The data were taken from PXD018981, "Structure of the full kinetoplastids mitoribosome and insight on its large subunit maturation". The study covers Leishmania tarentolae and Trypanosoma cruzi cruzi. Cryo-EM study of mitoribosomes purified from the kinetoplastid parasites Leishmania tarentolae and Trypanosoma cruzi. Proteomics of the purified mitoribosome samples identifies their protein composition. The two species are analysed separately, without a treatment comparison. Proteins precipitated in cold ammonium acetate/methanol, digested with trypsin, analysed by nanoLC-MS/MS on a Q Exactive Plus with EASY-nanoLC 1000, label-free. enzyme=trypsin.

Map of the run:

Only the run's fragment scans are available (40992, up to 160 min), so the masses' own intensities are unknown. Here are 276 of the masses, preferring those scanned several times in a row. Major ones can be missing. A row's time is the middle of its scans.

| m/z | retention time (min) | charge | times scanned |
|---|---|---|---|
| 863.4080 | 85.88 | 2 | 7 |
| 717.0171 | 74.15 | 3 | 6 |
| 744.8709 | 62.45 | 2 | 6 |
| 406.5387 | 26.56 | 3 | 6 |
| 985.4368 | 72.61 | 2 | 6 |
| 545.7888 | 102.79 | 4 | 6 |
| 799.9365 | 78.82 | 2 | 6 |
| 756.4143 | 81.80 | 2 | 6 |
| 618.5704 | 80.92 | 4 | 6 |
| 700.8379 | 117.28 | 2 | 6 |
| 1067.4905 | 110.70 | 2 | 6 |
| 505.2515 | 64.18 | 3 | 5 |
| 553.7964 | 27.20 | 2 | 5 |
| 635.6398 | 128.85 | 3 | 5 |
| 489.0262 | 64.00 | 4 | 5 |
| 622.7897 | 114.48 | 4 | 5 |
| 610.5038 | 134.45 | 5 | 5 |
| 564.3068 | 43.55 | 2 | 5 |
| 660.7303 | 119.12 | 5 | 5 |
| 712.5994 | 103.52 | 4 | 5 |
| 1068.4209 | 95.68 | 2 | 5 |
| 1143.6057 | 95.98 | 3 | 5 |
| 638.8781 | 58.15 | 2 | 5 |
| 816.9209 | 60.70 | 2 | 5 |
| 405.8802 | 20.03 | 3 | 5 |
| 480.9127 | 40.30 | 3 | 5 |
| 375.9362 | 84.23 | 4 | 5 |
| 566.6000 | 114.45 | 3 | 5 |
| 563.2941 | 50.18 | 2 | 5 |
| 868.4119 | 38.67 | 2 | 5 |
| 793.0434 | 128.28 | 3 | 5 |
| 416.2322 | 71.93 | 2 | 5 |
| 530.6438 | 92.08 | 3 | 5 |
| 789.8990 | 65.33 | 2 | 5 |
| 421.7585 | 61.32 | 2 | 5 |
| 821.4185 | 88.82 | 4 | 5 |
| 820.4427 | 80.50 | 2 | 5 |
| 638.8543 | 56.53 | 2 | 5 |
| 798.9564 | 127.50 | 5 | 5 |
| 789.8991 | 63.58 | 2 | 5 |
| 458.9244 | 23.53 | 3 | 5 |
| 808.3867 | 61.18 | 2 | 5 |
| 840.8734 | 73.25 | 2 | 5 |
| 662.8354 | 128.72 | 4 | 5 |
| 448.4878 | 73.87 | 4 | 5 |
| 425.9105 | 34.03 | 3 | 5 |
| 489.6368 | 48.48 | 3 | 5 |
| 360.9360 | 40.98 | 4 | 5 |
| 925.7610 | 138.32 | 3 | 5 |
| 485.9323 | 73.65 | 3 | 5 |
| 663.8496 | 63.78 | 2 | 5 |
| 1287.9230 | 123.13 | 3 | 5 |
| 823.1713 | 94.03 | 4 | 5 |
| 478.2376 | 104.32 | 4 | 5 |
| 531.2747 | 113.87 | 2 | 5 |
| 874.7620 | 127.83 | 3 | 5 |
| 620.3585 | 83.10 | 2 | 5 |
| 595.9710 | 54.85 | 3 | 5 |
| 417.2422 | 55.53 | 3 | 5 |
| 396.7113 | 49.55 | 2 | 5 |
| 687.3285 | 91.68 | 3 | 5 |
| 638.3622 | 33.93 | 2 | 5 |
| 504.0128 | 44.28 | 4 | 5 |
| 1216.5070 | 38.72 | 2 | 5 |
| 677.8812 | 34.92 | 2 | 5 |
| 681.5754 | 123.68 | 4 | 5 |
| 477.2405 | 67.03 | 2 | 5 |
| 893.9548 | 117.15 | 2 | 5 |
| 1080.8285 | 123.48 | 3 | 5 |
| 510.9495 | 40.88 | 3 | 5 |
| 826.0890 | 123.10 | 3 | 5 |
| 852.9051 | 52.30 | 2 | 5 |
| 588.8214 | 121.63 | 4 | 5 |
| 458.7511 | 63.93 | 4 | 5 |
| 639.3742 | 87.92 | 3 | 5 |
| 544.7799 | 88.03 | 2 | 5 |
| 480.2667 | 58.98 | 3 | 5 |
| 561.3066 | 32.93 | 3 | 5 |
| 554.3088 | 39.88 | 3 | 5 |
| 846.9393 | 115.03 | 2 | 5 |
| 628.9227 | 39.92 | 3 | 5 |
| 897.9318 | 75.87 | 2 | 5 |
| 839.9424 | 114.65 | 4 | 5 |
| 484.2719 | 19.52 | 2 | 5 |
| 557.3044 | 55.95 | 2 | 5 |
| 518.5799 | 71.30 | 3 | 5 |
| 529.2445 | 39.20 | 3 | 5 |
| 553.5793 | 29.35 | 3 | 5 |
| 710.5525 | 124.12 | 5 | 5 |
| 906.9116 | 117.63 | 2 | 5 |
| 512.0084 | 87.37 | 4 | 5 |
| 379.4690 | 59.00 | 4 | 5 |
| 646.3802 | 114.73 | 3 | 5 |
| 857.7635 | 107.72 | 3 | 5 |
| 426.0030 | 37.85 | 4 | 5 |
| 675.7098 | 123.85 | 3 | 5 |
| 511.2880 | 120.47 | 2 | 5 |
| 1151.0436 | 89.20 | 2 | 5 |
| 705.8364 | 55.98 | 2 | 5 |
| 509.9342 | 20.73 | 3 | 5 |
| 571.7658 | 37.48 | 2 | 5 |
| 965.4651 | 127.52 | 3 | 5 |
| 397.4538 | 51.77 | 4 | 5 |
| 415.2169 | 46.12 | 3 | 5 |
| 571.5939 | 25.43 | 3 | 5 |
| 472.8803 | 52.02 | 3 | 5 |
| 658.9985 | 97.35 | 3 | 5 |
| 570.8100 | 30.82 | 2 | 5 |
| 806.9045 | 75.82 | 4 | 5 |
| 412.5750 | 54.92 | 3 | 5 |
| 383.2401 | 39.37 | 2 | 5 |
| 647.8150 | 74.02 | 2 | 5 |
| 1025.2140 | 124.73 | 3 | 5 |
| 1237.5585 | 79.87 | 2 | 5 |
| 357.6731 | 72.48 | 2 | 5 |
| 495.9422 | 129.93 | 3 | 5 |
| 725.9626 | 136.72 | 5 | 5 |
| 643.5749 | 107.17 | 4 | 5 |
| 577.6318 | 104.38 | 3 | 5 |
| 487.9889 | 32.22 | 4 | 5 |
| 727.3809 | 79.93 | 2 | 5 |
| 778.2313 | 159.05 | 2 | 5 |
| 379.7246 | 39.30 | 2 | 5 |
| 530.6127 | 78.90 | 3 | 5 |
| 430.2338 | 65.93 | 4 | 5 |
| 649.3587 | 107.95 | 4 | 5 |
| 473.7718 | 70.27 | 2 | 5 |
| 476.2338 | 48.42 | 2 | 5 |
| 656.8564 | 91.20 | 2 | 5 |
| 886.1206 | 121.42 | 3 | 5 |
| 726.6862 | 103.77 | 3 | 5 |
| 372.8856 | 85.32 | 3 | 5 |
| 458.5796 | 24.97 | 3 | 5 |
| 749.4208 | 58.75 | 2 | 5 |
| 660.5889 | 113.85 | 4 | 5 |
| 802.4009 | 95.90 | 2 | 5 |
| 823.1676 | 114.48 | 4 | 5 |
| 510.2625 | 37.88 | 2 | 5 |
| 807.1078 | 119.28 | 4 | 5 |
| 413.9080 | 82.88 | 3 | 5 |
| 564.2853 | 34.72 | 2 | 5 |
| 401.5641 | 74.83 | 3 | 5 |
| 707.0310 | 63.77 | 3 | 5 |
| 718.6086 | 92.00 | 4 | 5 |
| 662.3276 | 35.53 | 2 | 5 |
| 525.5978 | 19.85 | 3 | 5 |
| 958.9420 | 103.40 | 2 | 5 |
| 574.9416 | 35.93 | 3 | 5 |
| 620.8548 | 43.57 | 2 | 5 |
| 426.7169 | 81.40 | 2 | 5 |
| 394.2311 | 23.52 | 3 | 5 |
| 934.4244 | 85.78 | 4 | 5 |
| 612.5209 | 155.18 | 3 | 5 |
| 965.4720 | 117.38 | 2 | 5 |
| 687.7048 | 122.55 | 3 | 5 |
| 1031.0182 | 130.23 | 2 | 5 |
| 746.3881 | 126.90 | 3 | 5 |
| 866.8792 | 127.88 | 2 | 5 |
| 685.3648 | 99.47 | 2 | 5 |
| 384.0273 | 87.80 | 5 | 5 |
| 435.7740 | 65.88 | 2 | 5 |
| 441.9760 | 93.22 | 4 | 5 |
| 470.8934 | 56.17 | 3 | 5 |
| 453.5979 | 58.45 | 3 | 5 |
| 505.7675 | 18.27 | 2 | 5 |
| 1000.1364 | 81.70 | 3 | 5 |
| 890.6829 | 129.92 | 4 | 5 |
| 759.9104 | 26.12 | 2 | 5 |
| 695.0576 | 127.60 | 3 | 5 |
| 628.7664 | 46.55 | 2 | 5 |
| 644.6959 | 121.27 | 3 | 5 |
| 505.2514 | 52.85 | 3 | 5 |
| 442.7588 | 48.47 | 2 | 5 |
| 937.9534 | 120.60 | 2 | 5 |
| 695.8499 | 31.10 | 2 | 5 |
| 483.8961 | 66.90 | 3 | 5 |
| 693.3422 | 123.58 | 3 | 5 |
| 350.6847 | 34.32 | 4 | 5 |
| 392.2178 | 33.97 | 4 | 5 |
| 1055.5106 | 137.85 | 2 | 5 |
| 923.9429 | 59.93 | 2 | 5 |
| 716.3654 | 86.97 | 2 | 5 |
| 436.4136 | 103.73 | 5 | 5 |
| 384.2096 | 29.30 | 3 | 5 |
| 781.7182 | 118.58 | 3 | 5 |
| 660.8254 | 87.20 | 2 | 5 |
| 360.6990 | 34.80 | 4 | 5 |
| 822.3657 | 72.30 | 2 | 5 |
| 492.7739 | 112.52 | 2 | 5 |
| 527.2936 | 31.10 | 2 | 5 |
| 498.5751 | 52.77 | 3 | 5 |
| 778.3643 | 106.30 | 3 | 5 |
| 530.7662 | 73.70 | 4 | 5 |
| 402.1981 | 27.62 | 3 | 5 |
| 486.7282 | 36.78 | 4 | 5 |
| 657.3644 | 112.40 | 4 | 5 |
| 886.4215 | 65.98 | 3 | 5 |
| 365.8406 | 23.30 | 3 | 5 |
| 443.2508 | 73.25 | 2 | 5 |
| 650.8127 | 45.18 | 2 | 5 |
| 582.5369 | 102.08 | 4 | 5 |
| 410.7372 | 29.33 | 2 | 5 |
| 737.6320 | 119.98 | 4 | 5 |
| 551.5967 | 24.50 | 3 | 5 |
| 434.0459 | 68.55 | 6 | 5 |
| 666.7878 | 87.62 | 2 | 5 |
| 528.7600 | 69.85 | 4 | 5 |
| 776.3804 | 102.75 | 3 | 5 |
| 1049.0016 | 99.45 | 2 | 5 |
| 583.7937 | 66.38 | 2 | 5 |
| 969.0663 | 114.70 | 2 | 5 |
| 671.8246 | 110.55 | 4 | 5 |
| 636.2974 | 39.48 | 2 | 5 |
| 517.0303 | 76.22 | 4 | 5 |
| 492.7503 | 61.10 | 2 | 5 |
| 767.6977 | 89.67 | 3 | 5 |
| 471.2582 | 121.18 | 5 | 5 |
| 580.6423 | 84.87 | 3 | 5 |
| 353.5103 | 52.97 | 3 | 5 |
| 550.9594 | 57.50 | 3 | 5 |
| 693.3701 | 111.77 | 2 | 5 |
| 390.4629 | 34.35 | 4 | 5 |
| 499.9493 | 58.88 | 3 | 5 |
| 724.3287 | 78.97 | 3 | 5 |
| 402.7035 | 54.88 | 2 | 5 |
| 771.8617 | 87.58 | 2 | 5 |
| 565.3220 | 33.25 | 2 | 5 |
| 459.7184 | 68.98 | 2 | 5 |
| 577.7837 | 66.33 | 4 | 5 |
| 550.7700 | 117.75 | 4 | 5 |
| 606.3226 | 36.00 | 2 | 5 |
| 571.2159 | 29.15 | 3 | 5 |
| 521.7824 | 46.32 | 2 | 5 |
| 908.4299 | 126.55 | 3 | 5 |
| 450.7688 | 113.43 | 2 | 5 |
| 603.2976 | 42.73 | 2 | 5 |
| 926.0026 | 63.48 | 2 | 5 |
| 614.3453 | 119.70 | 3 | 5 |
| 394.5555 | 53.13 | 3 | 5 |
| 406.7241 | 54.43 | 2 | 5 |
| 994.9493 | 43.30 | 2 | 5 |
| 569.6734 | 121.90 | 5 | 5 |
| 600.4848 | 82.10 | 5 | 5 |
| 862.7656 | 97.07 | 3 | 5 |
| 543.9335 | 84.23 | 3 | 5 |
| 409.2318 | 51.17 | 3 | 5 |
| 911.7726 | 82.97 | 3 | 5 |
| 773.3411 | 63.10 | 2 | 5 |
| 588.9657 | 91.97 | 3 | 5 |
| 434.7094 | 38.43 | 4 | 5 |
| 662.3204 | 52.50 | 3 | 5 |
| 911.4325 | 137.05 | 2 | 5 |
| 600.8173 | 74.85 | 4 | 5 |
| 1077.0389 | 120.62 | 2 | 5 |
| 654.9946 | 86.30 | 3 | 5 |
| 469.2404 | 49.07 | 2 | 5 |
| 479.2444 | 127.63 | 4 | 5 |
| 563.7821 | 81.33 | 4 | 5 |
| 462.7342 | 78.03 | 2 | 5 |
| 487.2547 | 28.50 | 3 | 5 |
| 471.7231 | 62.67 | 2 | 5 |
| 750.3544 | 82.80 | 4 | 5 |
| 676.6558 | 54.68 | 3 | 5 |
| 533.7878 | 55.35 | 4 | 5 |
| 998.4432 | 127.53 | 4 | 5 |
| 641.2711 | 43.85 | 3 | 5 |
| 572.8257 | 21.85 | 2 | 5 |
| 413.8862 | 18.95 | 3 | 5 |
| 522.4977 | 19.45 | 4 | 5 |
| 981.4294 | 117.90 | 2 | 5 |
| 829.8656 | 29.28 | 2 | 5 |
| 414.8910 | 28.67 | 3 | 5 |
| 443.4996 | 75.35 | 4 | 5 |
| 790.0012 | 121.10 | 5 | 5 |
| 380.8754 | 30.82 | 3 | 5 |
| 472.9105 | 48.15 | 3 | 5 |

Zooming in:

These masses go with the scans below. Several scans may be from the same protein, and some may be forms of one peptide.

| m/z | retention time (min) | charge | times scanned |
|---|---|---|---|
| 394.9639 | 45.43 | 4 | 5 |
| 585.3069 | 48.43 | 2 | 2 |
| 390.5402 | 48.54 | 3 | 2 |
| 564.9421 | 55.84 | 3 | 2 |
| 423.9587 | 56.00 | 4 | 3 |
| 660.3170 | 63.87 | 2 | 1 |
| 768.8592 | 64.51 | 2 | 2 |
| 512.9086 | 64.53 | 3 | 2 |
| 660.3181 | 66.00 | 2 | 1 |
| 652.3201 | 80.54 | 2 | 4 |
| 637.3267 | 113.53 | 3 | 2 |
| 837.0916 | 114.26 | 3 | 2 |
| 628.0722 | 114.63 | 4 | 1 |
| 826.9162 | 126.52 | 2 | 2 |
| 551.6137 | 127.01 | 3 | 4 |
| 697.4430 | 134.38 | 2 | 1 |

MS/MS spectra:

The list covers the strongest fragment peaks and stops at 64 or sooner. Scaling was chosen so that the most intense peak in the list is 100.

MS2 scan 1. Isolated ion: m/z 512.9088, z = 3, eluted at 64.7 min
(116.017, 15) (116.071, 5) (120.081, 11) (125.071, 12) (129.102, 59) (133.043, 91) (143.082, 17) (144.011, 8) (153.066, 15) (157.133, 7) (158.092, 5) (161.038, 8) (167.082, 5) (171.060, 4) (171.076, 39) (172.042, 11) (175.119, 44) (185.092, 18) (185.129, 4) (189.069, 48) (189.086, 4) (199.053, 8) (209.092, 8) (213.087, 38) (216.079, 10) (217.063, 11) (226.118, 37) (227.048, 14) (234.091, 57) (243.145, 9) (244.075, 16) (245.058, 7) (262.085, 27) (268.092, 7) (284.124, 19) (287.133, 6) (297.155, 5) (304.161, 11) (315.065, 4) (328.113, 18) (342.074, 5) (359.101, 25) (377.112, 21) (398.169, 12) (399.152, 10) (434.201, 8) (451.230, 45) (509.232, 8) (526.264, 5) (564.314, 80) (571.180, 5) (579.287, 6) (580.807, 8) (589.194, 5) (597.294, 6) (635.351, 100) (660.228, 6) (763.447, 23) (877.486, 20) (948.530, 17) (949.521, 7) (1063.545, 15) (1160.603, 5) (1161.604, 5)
Fragment annotation: y(1) at 175.119, y(2) at 304.161, y(3) at 451.230, y(3)²⁺ at 226.118, y(4) at 564.314, y(5) at 635.351, y(6) at 763.447, y(7) at 877.486, y(8) at 948.530, y(9) at 1063.545, y(10) at 1160.603, y(10)²⁺ at 580.807, b(2) at 262.085, b(3) at 377.112, b(5) at 589.194, b(6) at 660.228, y(1)-NH3 at 158.092, y(2)-NH3 at 287.133, y(3)-NH3 at 434.201, b(2)-H2O at 244.075, b(3)-H2O at 359.101, b(5)-H2O at 571.180, a(1) at 133.043, a(2) at 234.091, int(AL-CO) at 157.133, int(DP-CO) at 185.092, int(AL) at 185.129, int(DP) at 213.087, int(NK) at 243.145, int(PDA) at 284.124, int(DPD) at 328.113, int(PDAN) at 398.169, int(DPDA) at 399.152, int(PDANK) at 526.264, int(PDANKA) at 597.294, immonium F at 120.081, y(10) M+1 at 1161.604
Hits:
1. C[+57.0215]TDPDANKALFER (0.99)
Protein: Uncharacterized protein (LtaPh_2900400, A0A640KKK9)

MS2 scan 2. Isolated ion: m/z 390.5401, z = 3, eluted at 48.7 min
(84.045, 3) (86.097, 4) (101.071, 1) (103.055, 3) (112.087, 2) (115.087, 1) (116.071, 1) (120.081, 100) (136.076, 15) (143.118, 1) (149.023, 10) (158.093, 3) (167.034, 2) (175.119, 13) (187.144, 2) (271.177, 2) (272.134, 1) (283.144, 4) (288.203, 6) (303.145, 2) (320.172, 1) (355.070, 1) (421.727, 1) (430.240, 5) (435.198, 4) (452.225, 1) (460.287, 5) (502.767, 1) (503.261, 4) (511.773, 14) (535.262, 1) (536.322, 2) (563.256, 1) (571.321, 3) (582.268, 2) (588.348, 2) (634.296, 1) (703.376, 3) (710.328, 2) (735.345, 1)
Fragment annotation: y(1) at 175.119, y(2) at 288.203, y(4) at 460.287, y(5) at 588.348, y(6) at 703.376, y(7)²⁺ at 430.240, y(8)²⁺ at 511.773, b(4) at 582.268, b(5) at 710.328, y(1)-NH3 at 158.093, y(2)-NH3 at 271.177, y(5)-NH3 at 571.321, y(7)-NH3²⁺ at 421.727, y(8)-H2O²⁺ at 502.767, y(8)-NH3²⁺ at 503.261, a(2) at 283.144, int(RD) at 272.134, int(YR) at 320.172, int(YRD) at 435.198, int(YRDQ) at 563.256, immonium Q-NH3 at 84.045, immonium L/I at 86.097, immonium Q at 101.071, immonium R-NH3 at 112.087, immonium F at 120.081, immonium Y at 136.076
Hits:
1. FYRDQATLR (0.99)
Protein: Uncharacterized protein (LtaPh_2900400, A0A640KKK9)

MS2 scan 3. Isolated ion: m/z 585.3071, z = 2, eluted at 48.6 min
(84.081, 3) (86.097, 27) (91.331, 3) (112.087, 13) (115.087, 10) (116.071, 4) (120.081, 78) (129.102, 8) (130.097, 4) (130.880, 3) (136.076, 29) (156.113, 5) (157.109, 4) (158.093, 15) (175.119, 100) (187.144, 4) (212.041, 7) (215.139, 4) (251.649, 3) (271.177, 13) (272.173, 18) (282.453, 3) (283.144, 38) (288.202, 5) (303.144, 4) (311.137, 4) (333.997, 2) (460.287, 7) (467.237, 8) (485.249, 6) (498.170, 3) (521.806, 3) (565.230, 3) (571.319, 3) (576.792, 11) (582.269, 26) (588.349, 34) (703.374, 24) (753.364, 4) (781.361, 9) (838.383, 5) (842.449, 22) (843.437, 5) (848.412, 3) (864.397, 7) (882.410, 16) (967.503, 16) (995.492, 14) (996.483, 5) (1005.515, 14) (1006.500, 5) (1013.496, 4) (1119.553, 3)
The same neutral mass as scan 2, in a different charge state and at about the same time. Recurring here: scan 2's b(4), y(1), y(2), y(4), y(5) and y(6).
Fragment annotation: y(1) at 175.119, y(2) at 288.202, y(4) at 460.287, y(5) at 588.349, y(6) at 703.374, b(2) at 311.137, b(3) at 467.237, b(4) at 582.269, b(6) at 781.361, b(7) at 882.410, b(8) at 995.492, y(1)-H2O at 157.109, y(1)-NH3 at 158.093, y(2)-NH3 at 271.177, y(5)-NH3 at 571.319, y(7)-NH3 at 842.449, y(8)-NH3 at 1005.515, b(4)-NH3 at 565.230, b(7)-H2O at 864.397, a(2) at 283.144, a(6) at 753.364, a(8) at 967.503, parent-NH3²⁺ at 576.792, int(TL-CO) at 187.144, int(TL) at 215.139, immonium L/I at 86.097, immonium R-NH3 at 112.087, immonium F at 120.081, immonium Y at 136.076
Hits:
1. FYRDQATLR (0.99)
Protein: Uncharacterized protein (LtaPh_2900400, A0A640KKK9)

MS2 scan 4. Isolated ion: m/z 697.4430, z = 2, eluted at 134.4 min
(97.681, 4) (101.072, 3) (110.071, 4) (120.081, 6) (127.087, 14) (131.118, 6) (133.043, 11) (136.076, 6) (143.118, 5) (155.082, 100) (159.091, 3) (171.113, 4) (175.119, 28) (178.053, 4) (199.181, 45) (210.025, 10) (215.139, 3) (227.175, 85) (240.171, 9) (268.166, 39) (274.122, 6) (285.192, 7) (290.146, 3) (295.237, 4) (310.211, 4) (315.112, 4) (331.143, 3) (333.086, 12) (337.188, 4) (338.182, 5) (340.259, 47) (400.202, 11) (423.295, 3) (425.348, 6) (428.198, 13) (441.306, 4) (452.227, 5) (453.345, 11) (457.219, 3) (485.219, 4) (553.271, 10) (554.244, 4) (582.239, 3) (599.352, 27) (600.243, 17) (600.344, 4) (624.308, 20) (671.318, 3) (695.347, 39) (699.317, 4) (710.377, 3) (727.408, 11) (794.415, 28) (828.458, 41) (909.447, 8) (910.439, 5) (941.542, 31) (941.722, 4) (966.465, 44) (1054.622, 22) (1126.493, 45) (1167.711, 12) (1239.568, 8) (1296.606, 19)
Fragment annotation: y(1) at 175.119, y(2) at 290.146, y(5) at 599.352, y(6) at 727.408, y(7) at 828.458, y(8) at 941.542, y(9) at 1054.622, y(10) at 1167.711, b(2) at 227.175, b(3) at 340.259, b(4) at 453.345, y(6)-NH3 at 710.377, a(2) at 199.181, a(4) at 425.348, int(PVL) at 310.211, int(LLLT) at 441.306, immonium Q at 101.072
Hits:
1. LLLLLTQPVLDR (0.99)
Protein: Uncharacterized protein (LtaPh_2900400, A0A640KKK9)

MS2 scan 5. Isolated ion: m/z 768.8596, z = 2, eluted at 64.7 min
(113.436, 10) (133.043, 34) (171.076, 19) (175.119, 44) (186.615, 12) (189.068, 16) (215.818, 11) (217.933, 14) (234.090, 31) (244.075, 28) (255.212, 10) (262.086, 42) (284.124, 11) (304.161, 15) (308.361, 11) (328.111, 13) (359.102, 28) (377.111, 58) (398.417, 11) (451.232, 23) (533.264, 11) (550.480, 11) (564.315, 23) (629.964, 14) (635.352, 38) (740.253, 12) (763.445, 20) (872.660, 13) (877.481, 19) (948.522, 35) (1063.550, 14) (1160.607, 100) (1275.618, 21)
The same neutral mass as scan 1, at another charge and at about the same time. The peaks in common include that scan's y(3), y(4), y(5), y(6), y(7), y(8), y(9) and y(10).
Fragment annotation: y(1) at 175.119, y(2) at 304.161, y(3) at 451.232, y(4) at 564.315, y(5) at 635.352, y(6) at 763.445, y(7) at 877.481, y(8) at 948.522, y(9) at 1063.550, y(10) at 1160.607, y(11) at 1275.618, b(2) at 262.086, b(3) at 377.111, b(2)-H2O at 244.075, b(3)-H2O at 359.102, a(1) at 133.043, a(2) at 234.090, int(PDA) at 284.124, int(DPD) at 328.111
Hits:
1. C[+57.0215]TDPDANKALFER (0.99)
Protein: Uncharacterized protein (LtaPh_2900400, A0A640KKK9)

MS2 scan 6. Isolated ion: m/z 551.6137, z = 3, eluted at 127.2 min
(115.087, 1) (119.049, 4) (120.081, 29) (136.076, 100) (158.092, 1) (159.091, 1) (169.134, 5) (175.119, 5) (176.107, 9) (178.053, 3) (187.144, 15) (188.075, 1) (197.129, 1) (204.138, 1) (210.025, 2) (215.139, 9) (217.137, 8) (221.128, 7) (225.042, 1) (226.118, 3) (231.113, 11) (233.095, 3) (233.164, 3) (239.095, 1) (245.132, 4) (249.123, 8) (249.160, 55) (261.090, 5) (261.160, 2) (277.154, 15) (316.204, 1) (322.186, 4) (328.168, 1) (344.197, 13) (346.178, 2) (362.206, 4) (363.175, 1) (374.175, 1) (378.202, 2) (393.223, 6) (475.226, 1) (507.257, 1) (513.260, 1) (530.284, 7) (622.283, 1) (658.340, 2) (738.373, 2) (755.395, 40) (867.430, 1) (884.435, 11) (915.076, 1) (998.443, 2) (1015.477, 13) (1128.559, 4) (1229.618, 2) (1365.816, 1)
Fragment annotation: y(1) at 175.119, y(2) at 322.186, y(3) at 393.223, y(4) at 530.284, y(5) at 658.340, y(6) at 755.395, y(6)²⁺ at 378.202, y(7) at 884.435, y(8) at 1015.477, y(9) at 1128.559, y(10) at 1229.618, b(2) at 277.154, y(1)-NH3 at 158.092, y(4)-NH3 at 513.260, y(6)-NH3 at 738.373, y(8)-NH3 at 998.443, b(4)-H2O at 507.257, a(2) at 249.160, int(TL-CO) at 187.144, int(TL-H2O) at 197.129, int(TL) at 215.139, int(LM-CO) at 217.137, int(FT-CO) at 221.128, int(PQ) at 226.118, int(FT-H2O) at 231.113, int(ME-CO) at 233.095, int(LF-CO) at 233.164, int(LM) at 245.132, int(FT) at 249.123, int(ME) at 261.090, int(LF) at 261.160, int(TLM-H2O) at 328.168, int(LFT-H2O) at 344.197, int(TLM) at 346.178, int(LFT) at 362.206, int(PQH) at 363.175, int(LME) at 374.175, immonium F at 120.081, immonium Y at 136.076
Hits:
1. YLFTLMEPQHAFR (0.99)
Protein: Uncharacterized protein (LtaPh_2900400, A0A640KKK9)

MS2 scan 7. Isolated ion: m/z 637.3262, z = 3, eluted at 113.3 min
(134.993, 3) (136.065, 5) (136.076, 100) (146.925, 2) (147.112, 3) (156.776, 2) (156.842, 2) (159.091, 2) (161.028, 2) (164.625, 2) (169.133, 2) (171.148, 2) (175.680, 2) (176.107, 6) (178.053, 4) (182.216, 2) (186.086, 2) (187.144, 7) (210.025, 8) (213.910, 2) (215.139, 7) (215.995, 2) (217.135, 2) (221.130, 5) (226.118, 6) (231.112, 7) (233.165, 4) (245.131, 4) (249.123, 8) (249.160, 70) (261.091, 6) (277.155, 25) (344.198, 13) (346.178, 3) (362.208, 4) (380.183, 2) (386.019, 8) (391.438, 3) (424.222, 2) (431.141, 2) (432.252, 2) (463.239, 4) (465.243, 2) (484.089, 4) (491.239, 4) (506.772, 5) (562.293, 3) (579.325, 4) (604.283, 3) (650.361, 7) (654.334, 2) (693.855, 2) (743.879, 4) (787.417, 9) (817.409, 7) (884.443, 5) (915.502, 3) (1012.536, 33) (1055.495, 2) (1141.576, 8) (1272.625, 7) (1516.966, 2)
Against scan 6, the neutral mass is about 257.14 Da heavier. The peaks in common include that scan's b(2). Moved by the same mass: scan 6's y(1) to 432.252 (y(3) here), y(2) to 579.325 (y(4) here), y(3) to 650.361 (y(5) here), y(4) to 787.417 (y(6) here), y(6) to 1012.536 (y(8) here).
Fragment annotation: y(1) at 147.112, y(3) at 432.252, y(4) at 579.325, y(5) at 650.361, y(6) at 787.417, y(8) at 1012.536, y(8)²⁺ at 506.772, y(9) at 1141.576, y(10) at 1272.625, y(12)²⁺ at 743.879, y(13)²⁺ at 817.409, b(2) at 277.155, b(3) at 424.222, y(4)-NH3 at 562.293, a(2) at 249.160, int(TL-CO) at 187.144, int(TL) at 215.139, int(LM-CO) at 217.135, int(FT-CO) at 221.130, int(PQ) at 226.118, int(FT-H2O) at 231.112, int(LM) at 245.131, int(FT) at 249.123, int(ME) at 261.091, int(LFT-H2O) at 344.198, int(TLM) at 346.178, int(LFT) at 362.208, immonium Y at 136.076
Hits:
1. YLFTLMEPQHAFREK (0.99)
Protein: Uncharacterized protein (LtaPh_2900400, A0A640KKK9)

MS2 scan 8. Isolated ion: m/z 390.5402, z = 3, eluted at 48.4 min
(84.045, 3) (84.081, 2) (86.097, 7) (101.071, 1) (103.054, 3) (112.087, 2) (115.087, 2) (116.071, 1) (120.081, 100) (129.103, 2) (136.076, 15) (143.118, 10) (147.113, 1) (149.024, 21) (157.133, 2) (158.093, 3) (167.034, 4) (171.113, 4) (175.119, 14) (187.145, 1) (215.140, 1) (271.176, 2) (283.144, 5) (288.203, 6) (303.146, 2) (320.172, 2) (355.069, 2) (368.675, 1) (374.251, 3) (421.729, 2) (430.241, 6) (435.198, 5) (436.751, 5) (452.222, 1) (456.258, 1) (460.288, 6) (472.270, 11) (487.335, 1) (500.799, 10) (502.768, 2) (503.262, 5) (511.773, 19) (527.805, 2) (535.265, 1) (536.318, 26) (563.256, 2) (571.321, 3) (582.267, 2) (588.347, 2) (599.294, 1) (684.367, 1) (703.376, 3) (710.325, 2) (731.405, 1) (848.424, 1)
The same precursor as scan 2 and at about the same time. Shared peaks include scan 2's b(5), y(1), y(2), y(4), y(5), y(6), y(7)²⁺ and y(8)²⁺.
Fragment annotation: y(1) at 175.119, y(2) at 288.203, y(4) at 460.288, y(5) at 588.347, y(6) at 703.376, y(7)²⁺ at 430.241, y(8)²⁺ at 511.773, b(4) at 582.267, b(5) at 710.325, y(1)-NH3 at 158.093, y(2)-NH3 at 271.176, y(5)-NH3 at 571.321, y(7)-NH3²⁺ at 421.729, y(8)-H2O²⁺ at 502.768, y(8)-NH3²⁺ at 503.262, a(2) at 283.144, int(TL-CO) at 187.145, int(TL) at 215.140, int(YR) at 320.172, int(YRD) at 435.198, int(YRDQ) at 563.256, immonium Q-NH3 at 84.045, immonium L/I at 86.097, immonium Q at 101.071, immonium R-NH3 at 112.087, immonium F at 120.081, immonium Y at 136.076
Hits:
1. FYRDQATLR (0.99)
Protein: Uncharacterized protein (LtaPh_2900400, A0A640KKK9)
Likely co-fragmented peptide: VALRDELARK (3+, m/z 390.90): y(1) at 147.113, b(2) at 171.113, y(3) at 374.251, y(4) at 487.335, b(6) at 684.367, y(6) at 731.405

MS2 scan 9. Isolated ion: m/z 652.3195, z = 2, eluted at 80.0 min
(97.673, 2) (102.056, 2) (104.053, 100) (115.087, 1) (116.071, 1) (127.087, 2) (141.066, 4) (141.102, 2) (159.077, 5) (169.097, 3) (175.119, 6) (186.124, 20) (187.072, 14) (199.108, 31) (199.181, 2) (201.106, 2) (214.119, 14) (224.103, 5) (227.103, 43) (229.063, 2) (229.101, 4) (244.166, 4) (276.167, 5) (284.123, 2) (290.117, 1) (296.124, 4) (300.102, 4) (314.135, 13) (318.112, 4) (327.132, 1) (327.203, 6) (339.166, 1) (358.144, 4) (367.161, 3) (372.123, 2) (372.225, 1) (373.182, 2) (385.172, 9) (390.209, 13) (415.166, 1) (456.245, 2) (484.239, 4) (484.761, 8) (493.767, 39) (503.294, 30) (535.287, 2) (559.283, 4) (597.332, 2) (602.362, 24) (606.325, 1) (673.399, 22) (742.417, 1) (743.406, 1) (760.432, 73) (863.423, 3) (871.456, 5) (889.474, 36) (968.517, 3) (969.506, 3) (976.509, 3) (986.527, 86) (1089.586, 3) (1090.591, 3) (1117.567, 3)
Fragment annotation: y(1) at 175.119, y(2) at 276.167, y(3) at 390.209, y(4) at 503.294, y(5) at 602.362, y(6) at 673.399, y(7) at 760.432, y(8) at 889.474, y(9) at 986.527, y(9)²⁺ at 493.767, y(10) at 1117.567, y(10)²⁺ at 559.283, b(2) at 187.072, b(3) at 318.112, b(4) at 415.166, y(3)-NH3 at 373.182, y(7)-H2O at 742.417, y(7)-NH3 at 743.406, y(8)-H2O at 871.456, y(9)-H2O at 968.517, y(9)-NH3 at 969.506, y(9)-H2O²⁺ at 484.761, b(3)-H2O at 300.102, a(2) at 159.077, a(3) at 290.117, int(PE-CO) at 199.108, int(MP-CO) at 201.106, int(PE) at 227.103, int(MP) at 229.101, int(PES-H2O) at 296.124, int(PES) at 314.135, int(VLN) at 327.203, int(MPE) at 358.144, int(PESA) at 385.172, int(PESAV) at 484.239, immonium E at 102.056, immonium M at 104.053
Hits:
1. ADMPESAVLNTR (0.99)
Protein: Uncharacterized protein (LtaPh_2900400, A0A640KKK9)

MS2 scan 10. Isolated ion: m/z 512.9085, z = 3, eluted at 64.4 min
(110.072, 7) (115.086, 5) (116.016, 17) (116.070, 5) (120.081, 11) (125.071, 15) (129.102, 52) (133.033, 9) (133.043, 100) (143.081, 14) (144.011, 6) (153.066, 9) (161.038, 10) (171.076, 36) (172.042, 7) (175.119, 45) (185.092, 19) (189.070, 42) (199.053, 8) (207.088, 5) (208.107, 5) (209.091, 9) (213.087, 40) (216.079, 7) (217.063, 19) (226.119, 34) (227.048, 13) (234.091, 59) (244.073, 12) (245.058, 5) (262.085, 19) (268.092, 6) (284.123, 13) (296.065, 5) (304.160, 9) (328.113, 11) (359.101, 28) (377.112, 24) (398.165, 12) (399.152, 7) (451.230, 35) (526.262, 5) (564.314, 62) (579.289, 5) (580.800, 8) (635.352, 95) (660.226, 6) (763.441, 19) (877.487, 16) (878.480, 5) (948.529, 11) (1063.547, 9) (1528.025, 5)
Same precursor as scan 1 and at about the same time. Recurring here: that scan's y(3)²⁺, y(4), y(5), y(6), y(7), y(8), y(9) and y(10)²⁺.
Fragment annotation: y(1) at 175.119, y(2) at 304.160, y(3) at 451.230, y(3)²⁺ at 226.119, y(4) at 564.314, y(5) at 635.352, y(6) at 763.441, y(7) at 877.487, y(8) at 948.529, y(9) at 1063.547, y(10)²⁺ at 580.800, b(2) at 262.085, b(3) at 377.112, b(6) at 660.226, b(2)-H2O at 244.073, b(3)-H2O at 359.101, a(1) at 133.043, a(2) at 234.091, int(DP-CO) at 185.092, int(DP) at 213.087, int(PDA) at 284.123, int(DPD) at 328.113, int(PDAN) at 398.165, int(DPDA) at 399.152, int(PDANK) at 526.262, immonium F at 120.081
Hits:
1. C[+57.0215]TDPDANKALFER (0.99)
Protein: Uncharacterized protein (LtaPh_2900400, A0A640KKK9)

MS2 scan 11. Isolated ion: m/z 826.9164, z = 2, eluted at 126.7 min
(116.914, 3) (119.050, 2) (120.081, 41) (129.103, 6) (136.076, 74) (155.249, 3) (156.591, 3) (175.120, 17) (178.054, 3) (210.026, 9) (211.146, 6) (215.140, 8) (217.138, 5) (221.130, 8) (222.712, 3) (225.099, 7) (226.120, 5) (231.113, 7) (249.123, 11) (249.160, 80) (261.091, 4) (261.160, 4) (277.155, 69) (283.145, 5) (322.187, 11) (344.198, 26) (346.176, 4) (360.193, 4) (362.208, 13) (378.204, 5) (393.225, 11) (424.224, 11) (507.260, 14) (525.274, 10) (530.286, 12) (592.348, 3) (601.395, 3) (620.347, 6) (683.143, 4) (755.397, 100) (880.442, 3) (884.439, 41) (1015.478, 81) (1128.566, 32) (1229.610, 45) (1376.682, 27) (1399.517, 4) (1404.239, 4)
Same neutral mass as scan 6, at another charge and at about the same time. The peaks in common include that scan's y(3), y(4), y(6), y(6)²⁺, y(7), y(8), y(9) and y(10).
Fragment annotation: y(1) at 175.120, y(2) at 322.187, y(3) at 393.225, y(4) at 530.286, y(6) at 755.397, y(6)²⁺ at 378.204, y(7) at 884.439, y(8) at 1015.478, y(9) at 1128.566, y(10) at 1229.610, y(11) at 1376.682, b(2) at 277.155, b(3) at 424.224, b(4) at 525.274, b(4)-H2O at 507.260, b(5)-H2O at 620.347, a(2) at 249.160, int(TL) at 215.140, int(FT-CO) at 221.130, int(PQ) at 226.120, int(FT-H2O) at 231.113, int(FT) at 249.123, int(ME) at 261.091, int(LF) at 261.160, int(LFT-H2O) at 344.198, int(LFT) at 362.208, immonium F at 120.081, immonium Y at 136.076
Hits:
1. YLFTLMEPQHAFR (0.99)
Protein: Uncharacterized protein (LtaPh_2900400, A0A640KKK9)

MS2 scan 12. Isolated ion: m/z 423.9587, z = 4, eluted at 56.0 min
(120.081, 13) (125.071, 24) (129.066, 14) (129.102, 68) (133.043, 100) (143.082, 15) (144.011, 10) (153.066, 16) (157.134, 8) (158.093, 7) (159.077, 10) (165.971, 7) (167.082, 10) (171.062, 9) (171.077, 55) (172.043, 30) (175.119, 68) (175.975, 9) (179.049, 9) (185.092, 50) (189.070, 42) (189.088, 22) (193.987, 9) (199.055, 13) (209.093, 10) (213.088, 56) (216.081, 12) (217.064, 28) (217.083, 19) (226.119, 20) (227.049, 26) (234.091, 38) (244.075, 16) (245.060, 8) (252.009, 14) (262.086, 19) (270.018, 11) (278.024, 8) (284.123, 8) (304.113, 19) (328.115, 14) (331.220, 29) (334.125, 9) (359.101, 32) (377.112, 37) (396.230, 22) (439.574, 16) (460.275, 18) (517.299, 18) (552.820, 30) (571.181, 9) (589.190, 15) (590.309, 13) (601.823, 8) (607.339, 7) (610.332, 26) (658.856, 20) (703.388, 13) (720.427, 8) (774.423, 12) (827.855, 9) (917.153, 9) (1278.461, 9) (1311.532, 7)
Relative to scan 5, this peptide measures about 156.10 Da heavier. Recurring here: scan 5's b(2), b(3) and y(1). Moved by the same mass: scan 5's y(3) to 607.339 (y(4) here).
Fragment annotation: y(1) at 175.119, y(2) at 331.220, y(4) at 607.339, y(6)²⁺ at 396.230, y(7)²⁺ at 460.275, y(8)²⁺ at 517.299, y(9)²⁺ at 552.820, y(10)²⁺ at 610.332, y(11)²⁺ at 658.856, y(11)³⁺ at 439.574, b(2) at 262.086, b(3) at 377.112, b(5) at 589.190, y(1)-NH3 at 158.093, y(4)-NH3 at 590.309, y(5)-NH3 at 703.388, y(6)-NH3 at 774.423, y(10)-NH3²⁺ at 601.823, b(2)-H2O at 244.075, b(3)-H2O at 359.101, b(5)-H2O at 571.181, a(1) at 133.043, a(2) at 234.091, int(DP-CO) at 185.092, int(TD-CO) at 189.088, int(DP) at 213.088, int(TD) at 217.083, int(PDA) at 284.123, int(DPD) at 328.115, immonium F at 120.081
Hits:
1. C[+57.0215]TDPDANKALFERR (0.99)
Protein: Uncharacterized protein (LtaPh_2900400, A0A640KKK9)

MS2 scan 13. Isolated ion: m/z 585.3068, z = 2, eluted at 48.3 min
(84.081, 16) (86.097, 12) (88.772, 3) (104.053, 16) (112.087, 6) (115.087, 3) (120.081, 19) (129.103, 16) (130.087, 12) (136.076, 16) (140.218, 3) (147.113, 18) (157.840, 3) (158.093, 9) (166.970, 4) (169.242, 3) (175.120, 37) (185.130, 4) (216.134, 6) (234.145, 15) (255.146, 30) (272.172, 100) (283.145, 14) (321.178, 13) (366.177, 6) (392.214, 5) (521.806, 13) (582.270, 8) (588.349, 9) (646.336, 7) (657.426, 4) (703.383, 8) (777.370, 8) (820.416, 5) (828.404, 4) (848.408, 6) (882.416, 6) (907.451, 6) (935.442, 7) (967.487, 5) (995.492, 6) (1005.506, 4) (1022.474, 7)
The same neutral mass as scan 8, in a different charge state and at about the same time. Recurring here: that scan's b(4), y(1), y(5) and y(6).
Fragment annotation: y(1) at 175.120, y(5) at 588.349, y(6) at 703.383, b(4) at 582.270, b(7) at 882.416, b(8) at 995.492, y(1)-NH3 at 158.093, a(2) at 283.145, immonium L/I at 86.097, immonium R-NH3 at 112.087, immonium F at 120.081, immonium Y at 136.076
Hits:
1. FYRDQATLR (0.98)
Protein: Uncharacterized protein (LtaPh_2900400, A0A640KKK9)
Likely co-fragmented peptide: RFSPASMASSK (2+, m/z 584.79): y(1) at 147.113, y(2) at 234.145, y(3) at 321.178, y(4) at 392.214, b(6) at 646.336, b(7) at 777.370, b(8) at 848.408, b(9) at 935.442, b(10) at 1022.474

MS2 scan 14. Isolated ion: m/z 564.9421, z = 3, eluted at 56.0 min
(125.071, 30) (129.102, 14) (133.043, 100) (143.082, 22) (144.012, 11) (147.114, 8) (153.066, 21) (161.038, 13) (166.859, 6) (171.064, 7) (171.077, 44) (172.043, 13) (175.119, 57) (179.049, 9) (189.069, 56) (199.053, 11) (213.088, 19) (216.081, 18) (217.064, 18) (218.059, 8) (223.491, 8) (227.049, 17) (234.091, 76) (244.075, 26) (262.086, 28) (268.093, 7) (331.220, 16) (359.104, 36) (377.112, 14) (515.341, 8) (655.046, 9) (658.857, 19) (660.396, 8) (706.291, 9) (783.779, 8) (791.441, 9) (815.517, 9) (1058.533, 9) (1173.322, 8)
Same neutral mass as scan 12, at another charge and at about the same time. Recurring here: that scan's b(2), b(3), y(1), y(2) and y(11)²⁺.
Fragment annotation: y(1) at 175.119, y(2) at 331.220, y(11)²⁺ at 658.857, b(2) at 262.086, b(3) at 377.112, b(2)-H2O at 244.075, b(3)-H2O at 359.104, a(1) at 133.043, a(2) at 234.091, int(DP) at 213.088
Hits:
1. C[+57.0215]TDPDANKALFERR (0.90)
Protein: Uncharacterized protein (LtaPh_2900400, A0A640KKK9)

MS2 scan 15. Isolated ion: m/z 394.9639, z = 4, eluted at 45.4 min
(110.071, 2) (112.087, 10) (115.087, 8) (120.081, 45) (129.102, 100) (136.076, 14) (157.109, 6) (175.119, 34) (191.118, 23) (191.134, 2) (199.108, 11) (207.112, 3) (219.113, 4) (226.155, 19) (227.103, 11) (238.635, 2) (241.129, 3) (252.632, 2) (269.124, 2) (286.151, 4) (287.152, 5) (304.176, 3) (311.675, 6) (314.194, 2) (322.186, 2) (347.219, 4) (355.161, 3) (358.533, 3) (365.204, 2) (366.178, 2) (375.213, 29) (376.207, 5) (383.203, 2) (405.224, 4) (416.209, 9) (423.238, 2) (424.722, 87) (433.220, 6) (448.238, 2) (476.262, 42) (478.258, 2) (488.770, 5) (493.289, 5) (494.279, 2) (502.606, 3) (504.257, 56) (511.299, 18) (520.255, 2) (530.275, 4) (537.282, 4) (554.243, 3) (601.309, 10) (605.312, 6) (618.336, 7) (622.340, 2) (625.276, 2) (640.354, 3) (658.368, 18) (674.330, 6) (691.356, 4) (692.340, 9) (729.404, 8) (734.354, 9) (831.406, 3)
Fragment annotation: y(1) at 175.119, y(3) at 494.279, y(4) at 622.340, y(4)²⁺ at 311.675, y(6)²⁺ at 424.722, y(7)²⁺ at 488.770, y(8)³⁺ at 358.533, y(11)³⁺ at 502.606, b(2) at 219.113, b(3) at 375.213, b(4) at 504.257, b(4)²⁺ at 252.632, b(5) at 601.309, b(6) at 729.404, b(6)²⁺ at 365.204, b(8)²⁺ at 478.258, b(10)³⁺ at 416.209, y(1)-H2O at 157.109, y(2)-NH3 at 314.194, y(4)-NH3 at 605.312, y(5)-NH3 at 734.354, y(6)-NH3 at 831.406, a(2) at 191.118, a(3) at 347.219, a(4) at 476.262, int(EP-CO) at 199.108, int(PK) at 226.155, int(EP) at 227.103, int(RE) at 286.151, int(FR) at 304.176, int(PEQ) at 355.161, int(REP) at 383.203, int(FRE) at 433.220, int(REPK) at 511.299, int(FREP) at 530.275, int(PEQYR) at 674.330, immonium R-NH3 at 112.087, immonium F at 120.081, immonium Y at 136.076
Hits:
1. AFREPKPEQYRR (0.99)
Protein: Uncharacterized protein (LtaPh_2900400, A0A640KKK9)

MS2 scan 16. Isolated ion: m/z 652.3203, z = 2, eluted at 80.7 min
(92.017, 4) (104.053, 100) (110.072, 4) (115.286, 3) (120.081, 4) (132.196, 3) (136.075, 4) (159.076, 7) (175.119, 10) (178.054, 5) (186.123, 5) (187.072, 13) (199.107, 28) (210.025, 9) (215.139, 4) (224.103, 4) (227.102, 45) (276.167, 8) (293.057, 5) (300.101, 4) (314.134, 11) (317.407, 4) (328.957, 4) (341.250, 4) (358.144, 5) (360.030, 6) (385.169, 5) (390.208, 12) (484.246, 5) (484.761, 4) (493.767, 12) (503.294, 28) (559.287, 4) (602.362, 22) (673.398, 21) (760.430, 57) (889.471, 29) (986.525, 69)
The same precursor as scan 9. Recurring here: scan 9's y(4), y(5), y(6), y(7), y(8), y(9), y(9)²⁺ and y(10)²⁺.
Fragment annotation: y(1) at 175.119, y(2) at 276.167, y(3) at 390.208, y(4) at 503.294, y(5) at 602.362, y(6) at 673.398, y(7) at 760.430, y(8) at 889.471, y(9) at 986.525, y(9)²⁺ at 493.767, y(10)²⁺ at 559.287, b(2) at 187.072, y(9)-H2O²⁺ at 484.761, b(3)-H2O at 300.101, a(2) at 159.076, int(PE-CO) at 199.107, int(PE) at 227.102, int(PES) at 314.134, int(MPE) at 358.144, int(PESA) at 385.169, immonium M at 104.053
Hits:
1. ADMPESAVLNTR (0.99)
Protein: Uncharacterized protein (LtaPh_2900400, A0A640KKK9)

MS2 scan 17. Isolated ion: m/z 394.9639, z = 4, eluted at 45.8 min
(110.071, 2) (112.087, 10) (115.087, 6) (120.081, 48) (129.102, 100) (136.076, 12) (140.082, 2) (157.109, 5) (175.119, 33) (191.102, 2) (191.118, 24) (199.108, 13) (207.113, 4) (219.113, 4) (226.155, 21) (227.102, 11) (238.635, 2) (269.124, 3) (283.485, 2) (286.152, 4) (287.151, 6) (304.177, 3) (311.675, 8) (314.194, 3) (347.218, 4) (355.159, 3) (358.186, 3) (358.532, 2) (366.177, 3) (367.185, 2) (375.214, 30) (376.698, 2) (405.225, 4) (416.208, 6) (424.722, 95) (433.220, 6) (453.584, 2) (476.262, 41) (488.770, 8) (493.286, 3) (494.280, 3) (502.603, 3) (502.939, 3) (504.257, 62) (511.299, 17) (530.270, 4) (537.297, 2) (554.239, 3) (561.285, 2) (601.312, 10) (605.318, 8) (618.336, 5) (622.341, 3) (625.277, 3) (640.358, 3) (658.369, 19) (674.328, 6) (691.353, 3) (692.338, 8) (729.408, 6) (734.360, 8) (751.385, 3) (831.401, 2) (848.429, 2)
Same precursor as scan 15 and at about the same time. The peaks in common include scan 15's y(1), y(3), y(4), y(4)²⁺, y(6)²⁺, y(7)²⁺, y(8)³⁺ and y(11)³⁺.
Fragment annotation: y(1) at 175.119, y(3) at 494.280, y(4) at 622.341, y(4)²⁺ at 311.675, y(5) at 751.385, y(6) at 848.429, y(6)²⁺ at 424.722, y(6)³⁺ at 283.485, y(7)²⁺ at 488.770, y(8)²⁺ at 537.297, y(8)³⁺ at 358.532, y(10)³⁺ at 453.584, y(11)³⁺ at 502.603, b(2) at 219.113, b(3) at 375.214, b(4) at 504.257, b(5) at 601.312, b(6) at 729.408, b(10)³⁺ at 416.208, y(1)-H2O at 157.109, y(2)-NH3 at 314.194, y(4)-NH3 at 605.318, y(5)-NH3 at 734.360, y(5)-H2O²⁺ at 367.185, y(6)-NH3 at 831.401, b(3)-NH3 at 358.186, b(7)-NH3²⁺ at 405.225, a(2) at 191.118, a(3) at 347.218, a(4) at 476.262, int(EP-CO) at 199.108, int(PK) at 226.155, int(EP) at 227.102, int(RE) at 286.152, int(FR) at 304.177, int(PEQ) at 355.159, int(FRE) at 433.220, int(REPK) at 511.299, int(FREP) at 530.270, int(PEQYR) at 674.328, immonium R-NH3 at 112.087, immonium F at 120.081, immonium Y at 136.076, y(11)³⁺ M+1 at 502.939
Hits:
1. AFREPKPEQYRR (0.99)
Protein: Uncharacterized protein (LtaPh_2900400, A0A640KKK9)

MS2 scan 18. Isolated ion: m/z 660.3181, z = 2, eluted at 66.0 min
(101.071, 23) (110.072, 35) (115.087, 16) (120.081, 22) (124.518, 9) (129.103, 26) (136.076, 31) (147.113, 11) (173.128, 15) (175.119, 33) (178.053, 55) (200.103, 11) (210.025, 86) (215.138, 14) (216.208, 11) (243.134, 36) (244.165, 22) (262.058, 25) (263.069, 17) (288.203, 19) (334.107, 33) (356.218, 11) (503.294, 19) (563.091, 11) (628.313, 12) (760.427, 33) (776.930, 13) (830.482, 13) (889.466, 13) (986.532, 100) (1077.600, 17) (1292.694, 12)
Against scan 16, the neutral mass is about 16.00 Da heavier. The peaks in common include that scan's y(1), y(4), y(7), y(8) and y(9).
Fragment annotation: y(1) at 175.119, y(4) at 503.294, y(7) at 760.427, y(8) at 889.466, y(9) at 986.532, b(3) at 334.107
Hits:
1. ADM[+15.9949]PESAVLNTR (0.90)
Protein: Uncharacterized protein (LtaPh_2900400, A0A640KKK9)

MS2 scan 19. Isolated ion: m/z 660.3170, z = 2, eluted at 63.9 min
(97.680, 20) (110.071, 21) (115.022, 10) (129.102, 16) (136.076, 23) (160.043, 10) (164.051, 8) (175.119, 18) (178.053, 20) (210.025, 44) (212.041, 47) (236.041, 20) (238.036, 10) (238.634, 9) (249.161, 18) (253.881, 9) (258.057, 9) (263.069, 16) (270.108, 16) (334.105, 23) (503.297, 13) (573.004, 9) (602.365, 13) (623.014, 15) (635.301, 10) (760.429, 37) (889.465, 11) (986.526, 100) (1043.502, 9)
The same precursor as scan 18, but 2 min earlier. Recurring here: that scan's b(3), y(1), y(4), y(7), y(8) and y(9).
Fragment annotation: y(1) at 175.119, y(4) at 503.297, y(5) at 602.365, y(7) at 760.429, y(8) at 889.465, y(9) at 986.526, b(3) at 334.105, b(3)-CH4SO at 270.108
Hits:
1. ADM[+15.9949]PESAVLNTR (0.99)
Protein: Uncharacterized protein (LtaPh_2900400, A0A640KKK9)

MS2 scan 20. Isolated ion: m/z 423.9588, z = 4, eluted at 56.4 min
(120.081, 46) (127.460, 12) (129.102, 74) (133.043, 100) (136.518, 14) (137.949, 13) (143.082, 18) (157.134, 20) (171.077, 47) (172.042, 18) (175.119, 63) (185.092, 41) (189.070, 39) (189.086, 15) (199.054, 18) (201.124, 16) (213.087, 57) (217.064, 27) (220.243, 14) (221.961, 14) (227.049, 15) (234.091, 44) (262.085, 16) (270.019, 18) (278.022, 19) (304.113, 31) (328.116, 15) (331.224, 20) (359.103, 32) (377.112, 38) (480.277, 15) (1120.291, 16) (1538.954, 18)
The same precursor as scan 12 and at about the same time. Shared peaks include that scan's b(2), b(3), y(1) and y(2).
Fragment annotation: y(1) at 175.119, y(2) at 331.224, b(2) at 262.085, b(3) at 377.112, b(3)-H2O at 359.103, a(1) at 133.043, a(2) at 234.091, int(DPD) at 328.116, immonium F at 120.081
Hits:
1. C[+57.0215]TDPDANKALFERR (0.90)
Protein: Uncharacterized protein (LtaPh_2900400, A0A640KKK9)

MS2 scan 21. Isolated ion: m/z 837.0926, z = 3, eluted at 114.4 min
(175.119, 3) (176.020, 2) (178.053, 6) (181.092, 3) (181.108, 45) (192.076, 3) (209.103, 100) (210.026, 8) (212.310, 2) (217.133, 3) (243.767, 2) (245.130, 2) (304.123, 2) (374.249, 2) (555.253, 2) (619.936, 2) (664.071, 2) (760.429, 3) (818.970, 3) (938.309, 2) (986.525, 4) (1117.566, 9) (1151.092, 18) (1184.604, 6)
Compared with scan 16, this peptide measures about 1205.63 Da heavier. Recurring here: that scan's y(1), y(7) and y(9).
Fragment annotation: y(1) at 175.119, y(7) at 760.429, y(9) at 986.525, y(10) at 1117.566, y(20)²⁺ at 1151.092, b(2) at 209.103, a(2) at 181.108, int(PF-CO) at 217.133, int(PF) at 245.130
Hits:
1. HAPFEVQQLRADMPESAVLNTR (0.60)
Protein: Uncharacterized protein (LtaPh_2900400, A0A640KKK9), if the peptide is right

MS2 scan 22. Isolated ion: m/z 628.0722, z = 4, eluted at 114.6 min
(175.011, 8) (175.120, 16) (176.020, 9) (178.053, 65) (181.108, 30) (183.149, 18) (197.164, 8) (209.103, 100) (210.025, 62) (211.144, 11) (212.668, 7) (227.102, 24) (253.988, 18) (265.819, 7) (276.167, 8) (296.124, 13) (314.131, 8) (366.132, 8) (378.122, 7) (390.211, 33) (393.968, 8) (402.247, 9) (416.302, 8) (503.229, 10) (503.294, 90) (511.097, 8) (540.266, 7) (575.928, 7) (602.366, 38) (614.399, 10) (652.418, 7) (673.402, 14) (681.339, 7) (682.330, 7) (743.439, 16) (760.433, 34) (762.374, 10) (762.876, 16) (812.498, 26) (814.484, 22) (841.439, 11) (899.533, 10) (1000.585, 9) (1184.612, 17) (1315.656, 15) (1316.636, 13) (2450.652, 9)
Relative to scan 16, the neutral mass is about 1205.63 Da heavier. The peaks in common include that scan's y(1), y(2), y(3), y(4), y(5), y(6) and y(7).
Fragment annotation: y(1) at 175.120, y(2) at 276.167, y(3) at 390.211, y(4) at 503.294, y(5) at 602.366, y(6) at 673.402, y(7) at 760.433, b(2) at 209.103, b(6) at 681.339, b(13)²⁺ at 762.374, a(2) at 181.108, int(PE) at 227.102, b(13)²⁺ M+1 at 762.876
Hits:
1. HAPFEVQQLRADMPESAVLNTR (0.90)
Protein: Uncharacterized protein (LtaPh_2900400, A0A640KKK9)
Likely co-fragmented peptide: QTVSYDWTSPALDKLR (3+, m/z 627.32): y(3) at 416.302, y(7) at 812.498, y(8) at 899.533, y(9) at 1000.585

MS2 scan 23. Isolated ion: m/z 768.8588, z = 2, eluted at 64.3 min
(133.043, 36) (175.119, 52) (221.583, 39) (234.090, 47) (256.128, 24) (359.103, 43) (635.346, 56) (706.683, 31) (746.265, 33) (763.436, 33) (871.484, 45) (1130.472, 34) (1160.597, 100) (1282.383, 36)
Same neutral mass as scan 10, in a different charge state and at about the same time. Shared peaks include that scan's y(1), y(5) and y(6).
Fragment annotation: y(1) at 175.119, y(5) at 635.346, y(6) at 763.436, y(10) at 1160.597, b(3)-H2O at 359.103, a(1) at 133.043, a(2) at 234.090
Hits:
1. C[+57.0215]TDPDANKALFER (0.90)
Protein: Uncharacterized protein (LtaPh_2900400, A0A640KKK9)

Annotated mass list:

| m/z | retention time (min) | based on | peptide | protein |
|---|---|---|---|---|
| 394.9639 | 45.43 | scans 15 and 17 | AFREPKPEQYRR | Uncharacterized protein (A0A640KKK9) |
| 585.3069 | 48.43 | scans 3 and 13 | FYRDQATLR | Uncharacterized protein (A0A640KKK9) |
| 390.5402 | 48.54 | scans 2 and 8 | FYRDQATLR | Uncharacterized protein (A0A640KKK9) |
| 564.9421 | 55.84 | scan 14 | C[+57.0215]TDPDANKALFERR | Uncharacterized protein (A0A640KKK9) |
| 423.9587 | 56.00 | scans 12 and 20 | C[+57.0215]TDPDANKALFERR | Uncharacterized protein (A0A640KKK9) |
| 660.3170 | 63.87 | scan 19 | ADM[+15.9949]PESAVLNTR | Uncharacterized protein (A0A640KKK9) |
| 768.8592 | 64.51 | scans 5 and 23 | C[+57.0215]TDPDANKALFER | Uncharacterized protein (A0A640KKK9) |
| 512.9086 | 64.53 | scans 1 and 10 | C[+57.0215]TDPDANKALFER | Uncharacterized protein (A0A640KKK9) |
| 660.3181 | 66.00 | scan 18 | ADM[+15.9949]PESAVLNTR | Uncharacterized protein (A0A640KKK9) |
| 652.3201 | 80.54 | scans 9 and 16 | ADMPESAVLNTR | Uncharacterized protein (A0A640KKK9) |
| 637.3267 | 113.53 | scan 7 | YLFTLMEPQHAFREK | Uncharacterized protein (A0A640KKK9) |
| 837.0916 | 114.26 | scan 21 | HAPFEVQQLRADMPESAVLNTR (uncertain) | Uncharacterized protein (A0A640KKK9), if the peptide is right |
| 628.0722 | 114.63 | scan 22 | HAPFEVQQLRADMPESAVLNTR | Uncharacterized protein (A0A640KKK9) |
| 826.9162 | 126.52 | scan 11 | YLFTLMEPQHAFR | Uncharacterized protein (A0A640KKK9) |
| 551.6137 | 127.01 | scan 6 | YLFTLMEPQHAFR | Uncharacterized protein (A0A640KKK9) |
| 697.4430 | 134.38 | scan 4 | LLLLLTQPVLDR | Uncharacterized protein (A0A640KKK9) |

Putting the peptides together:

- Scans 1, 2, 3, 4, 5, 6, 7, 8, 9, 10, 11, 12, 13, 14, 15, 16, 17, 18, 19, 20, 22 and 23: 9 peptides of Uncharacterized protein (LtaPh_2900400, A0A640KKK9). These scans cover residues 104-117, 121-132, 168-179 and 218-263 of its 283 residues. Scan 21 may belong here too.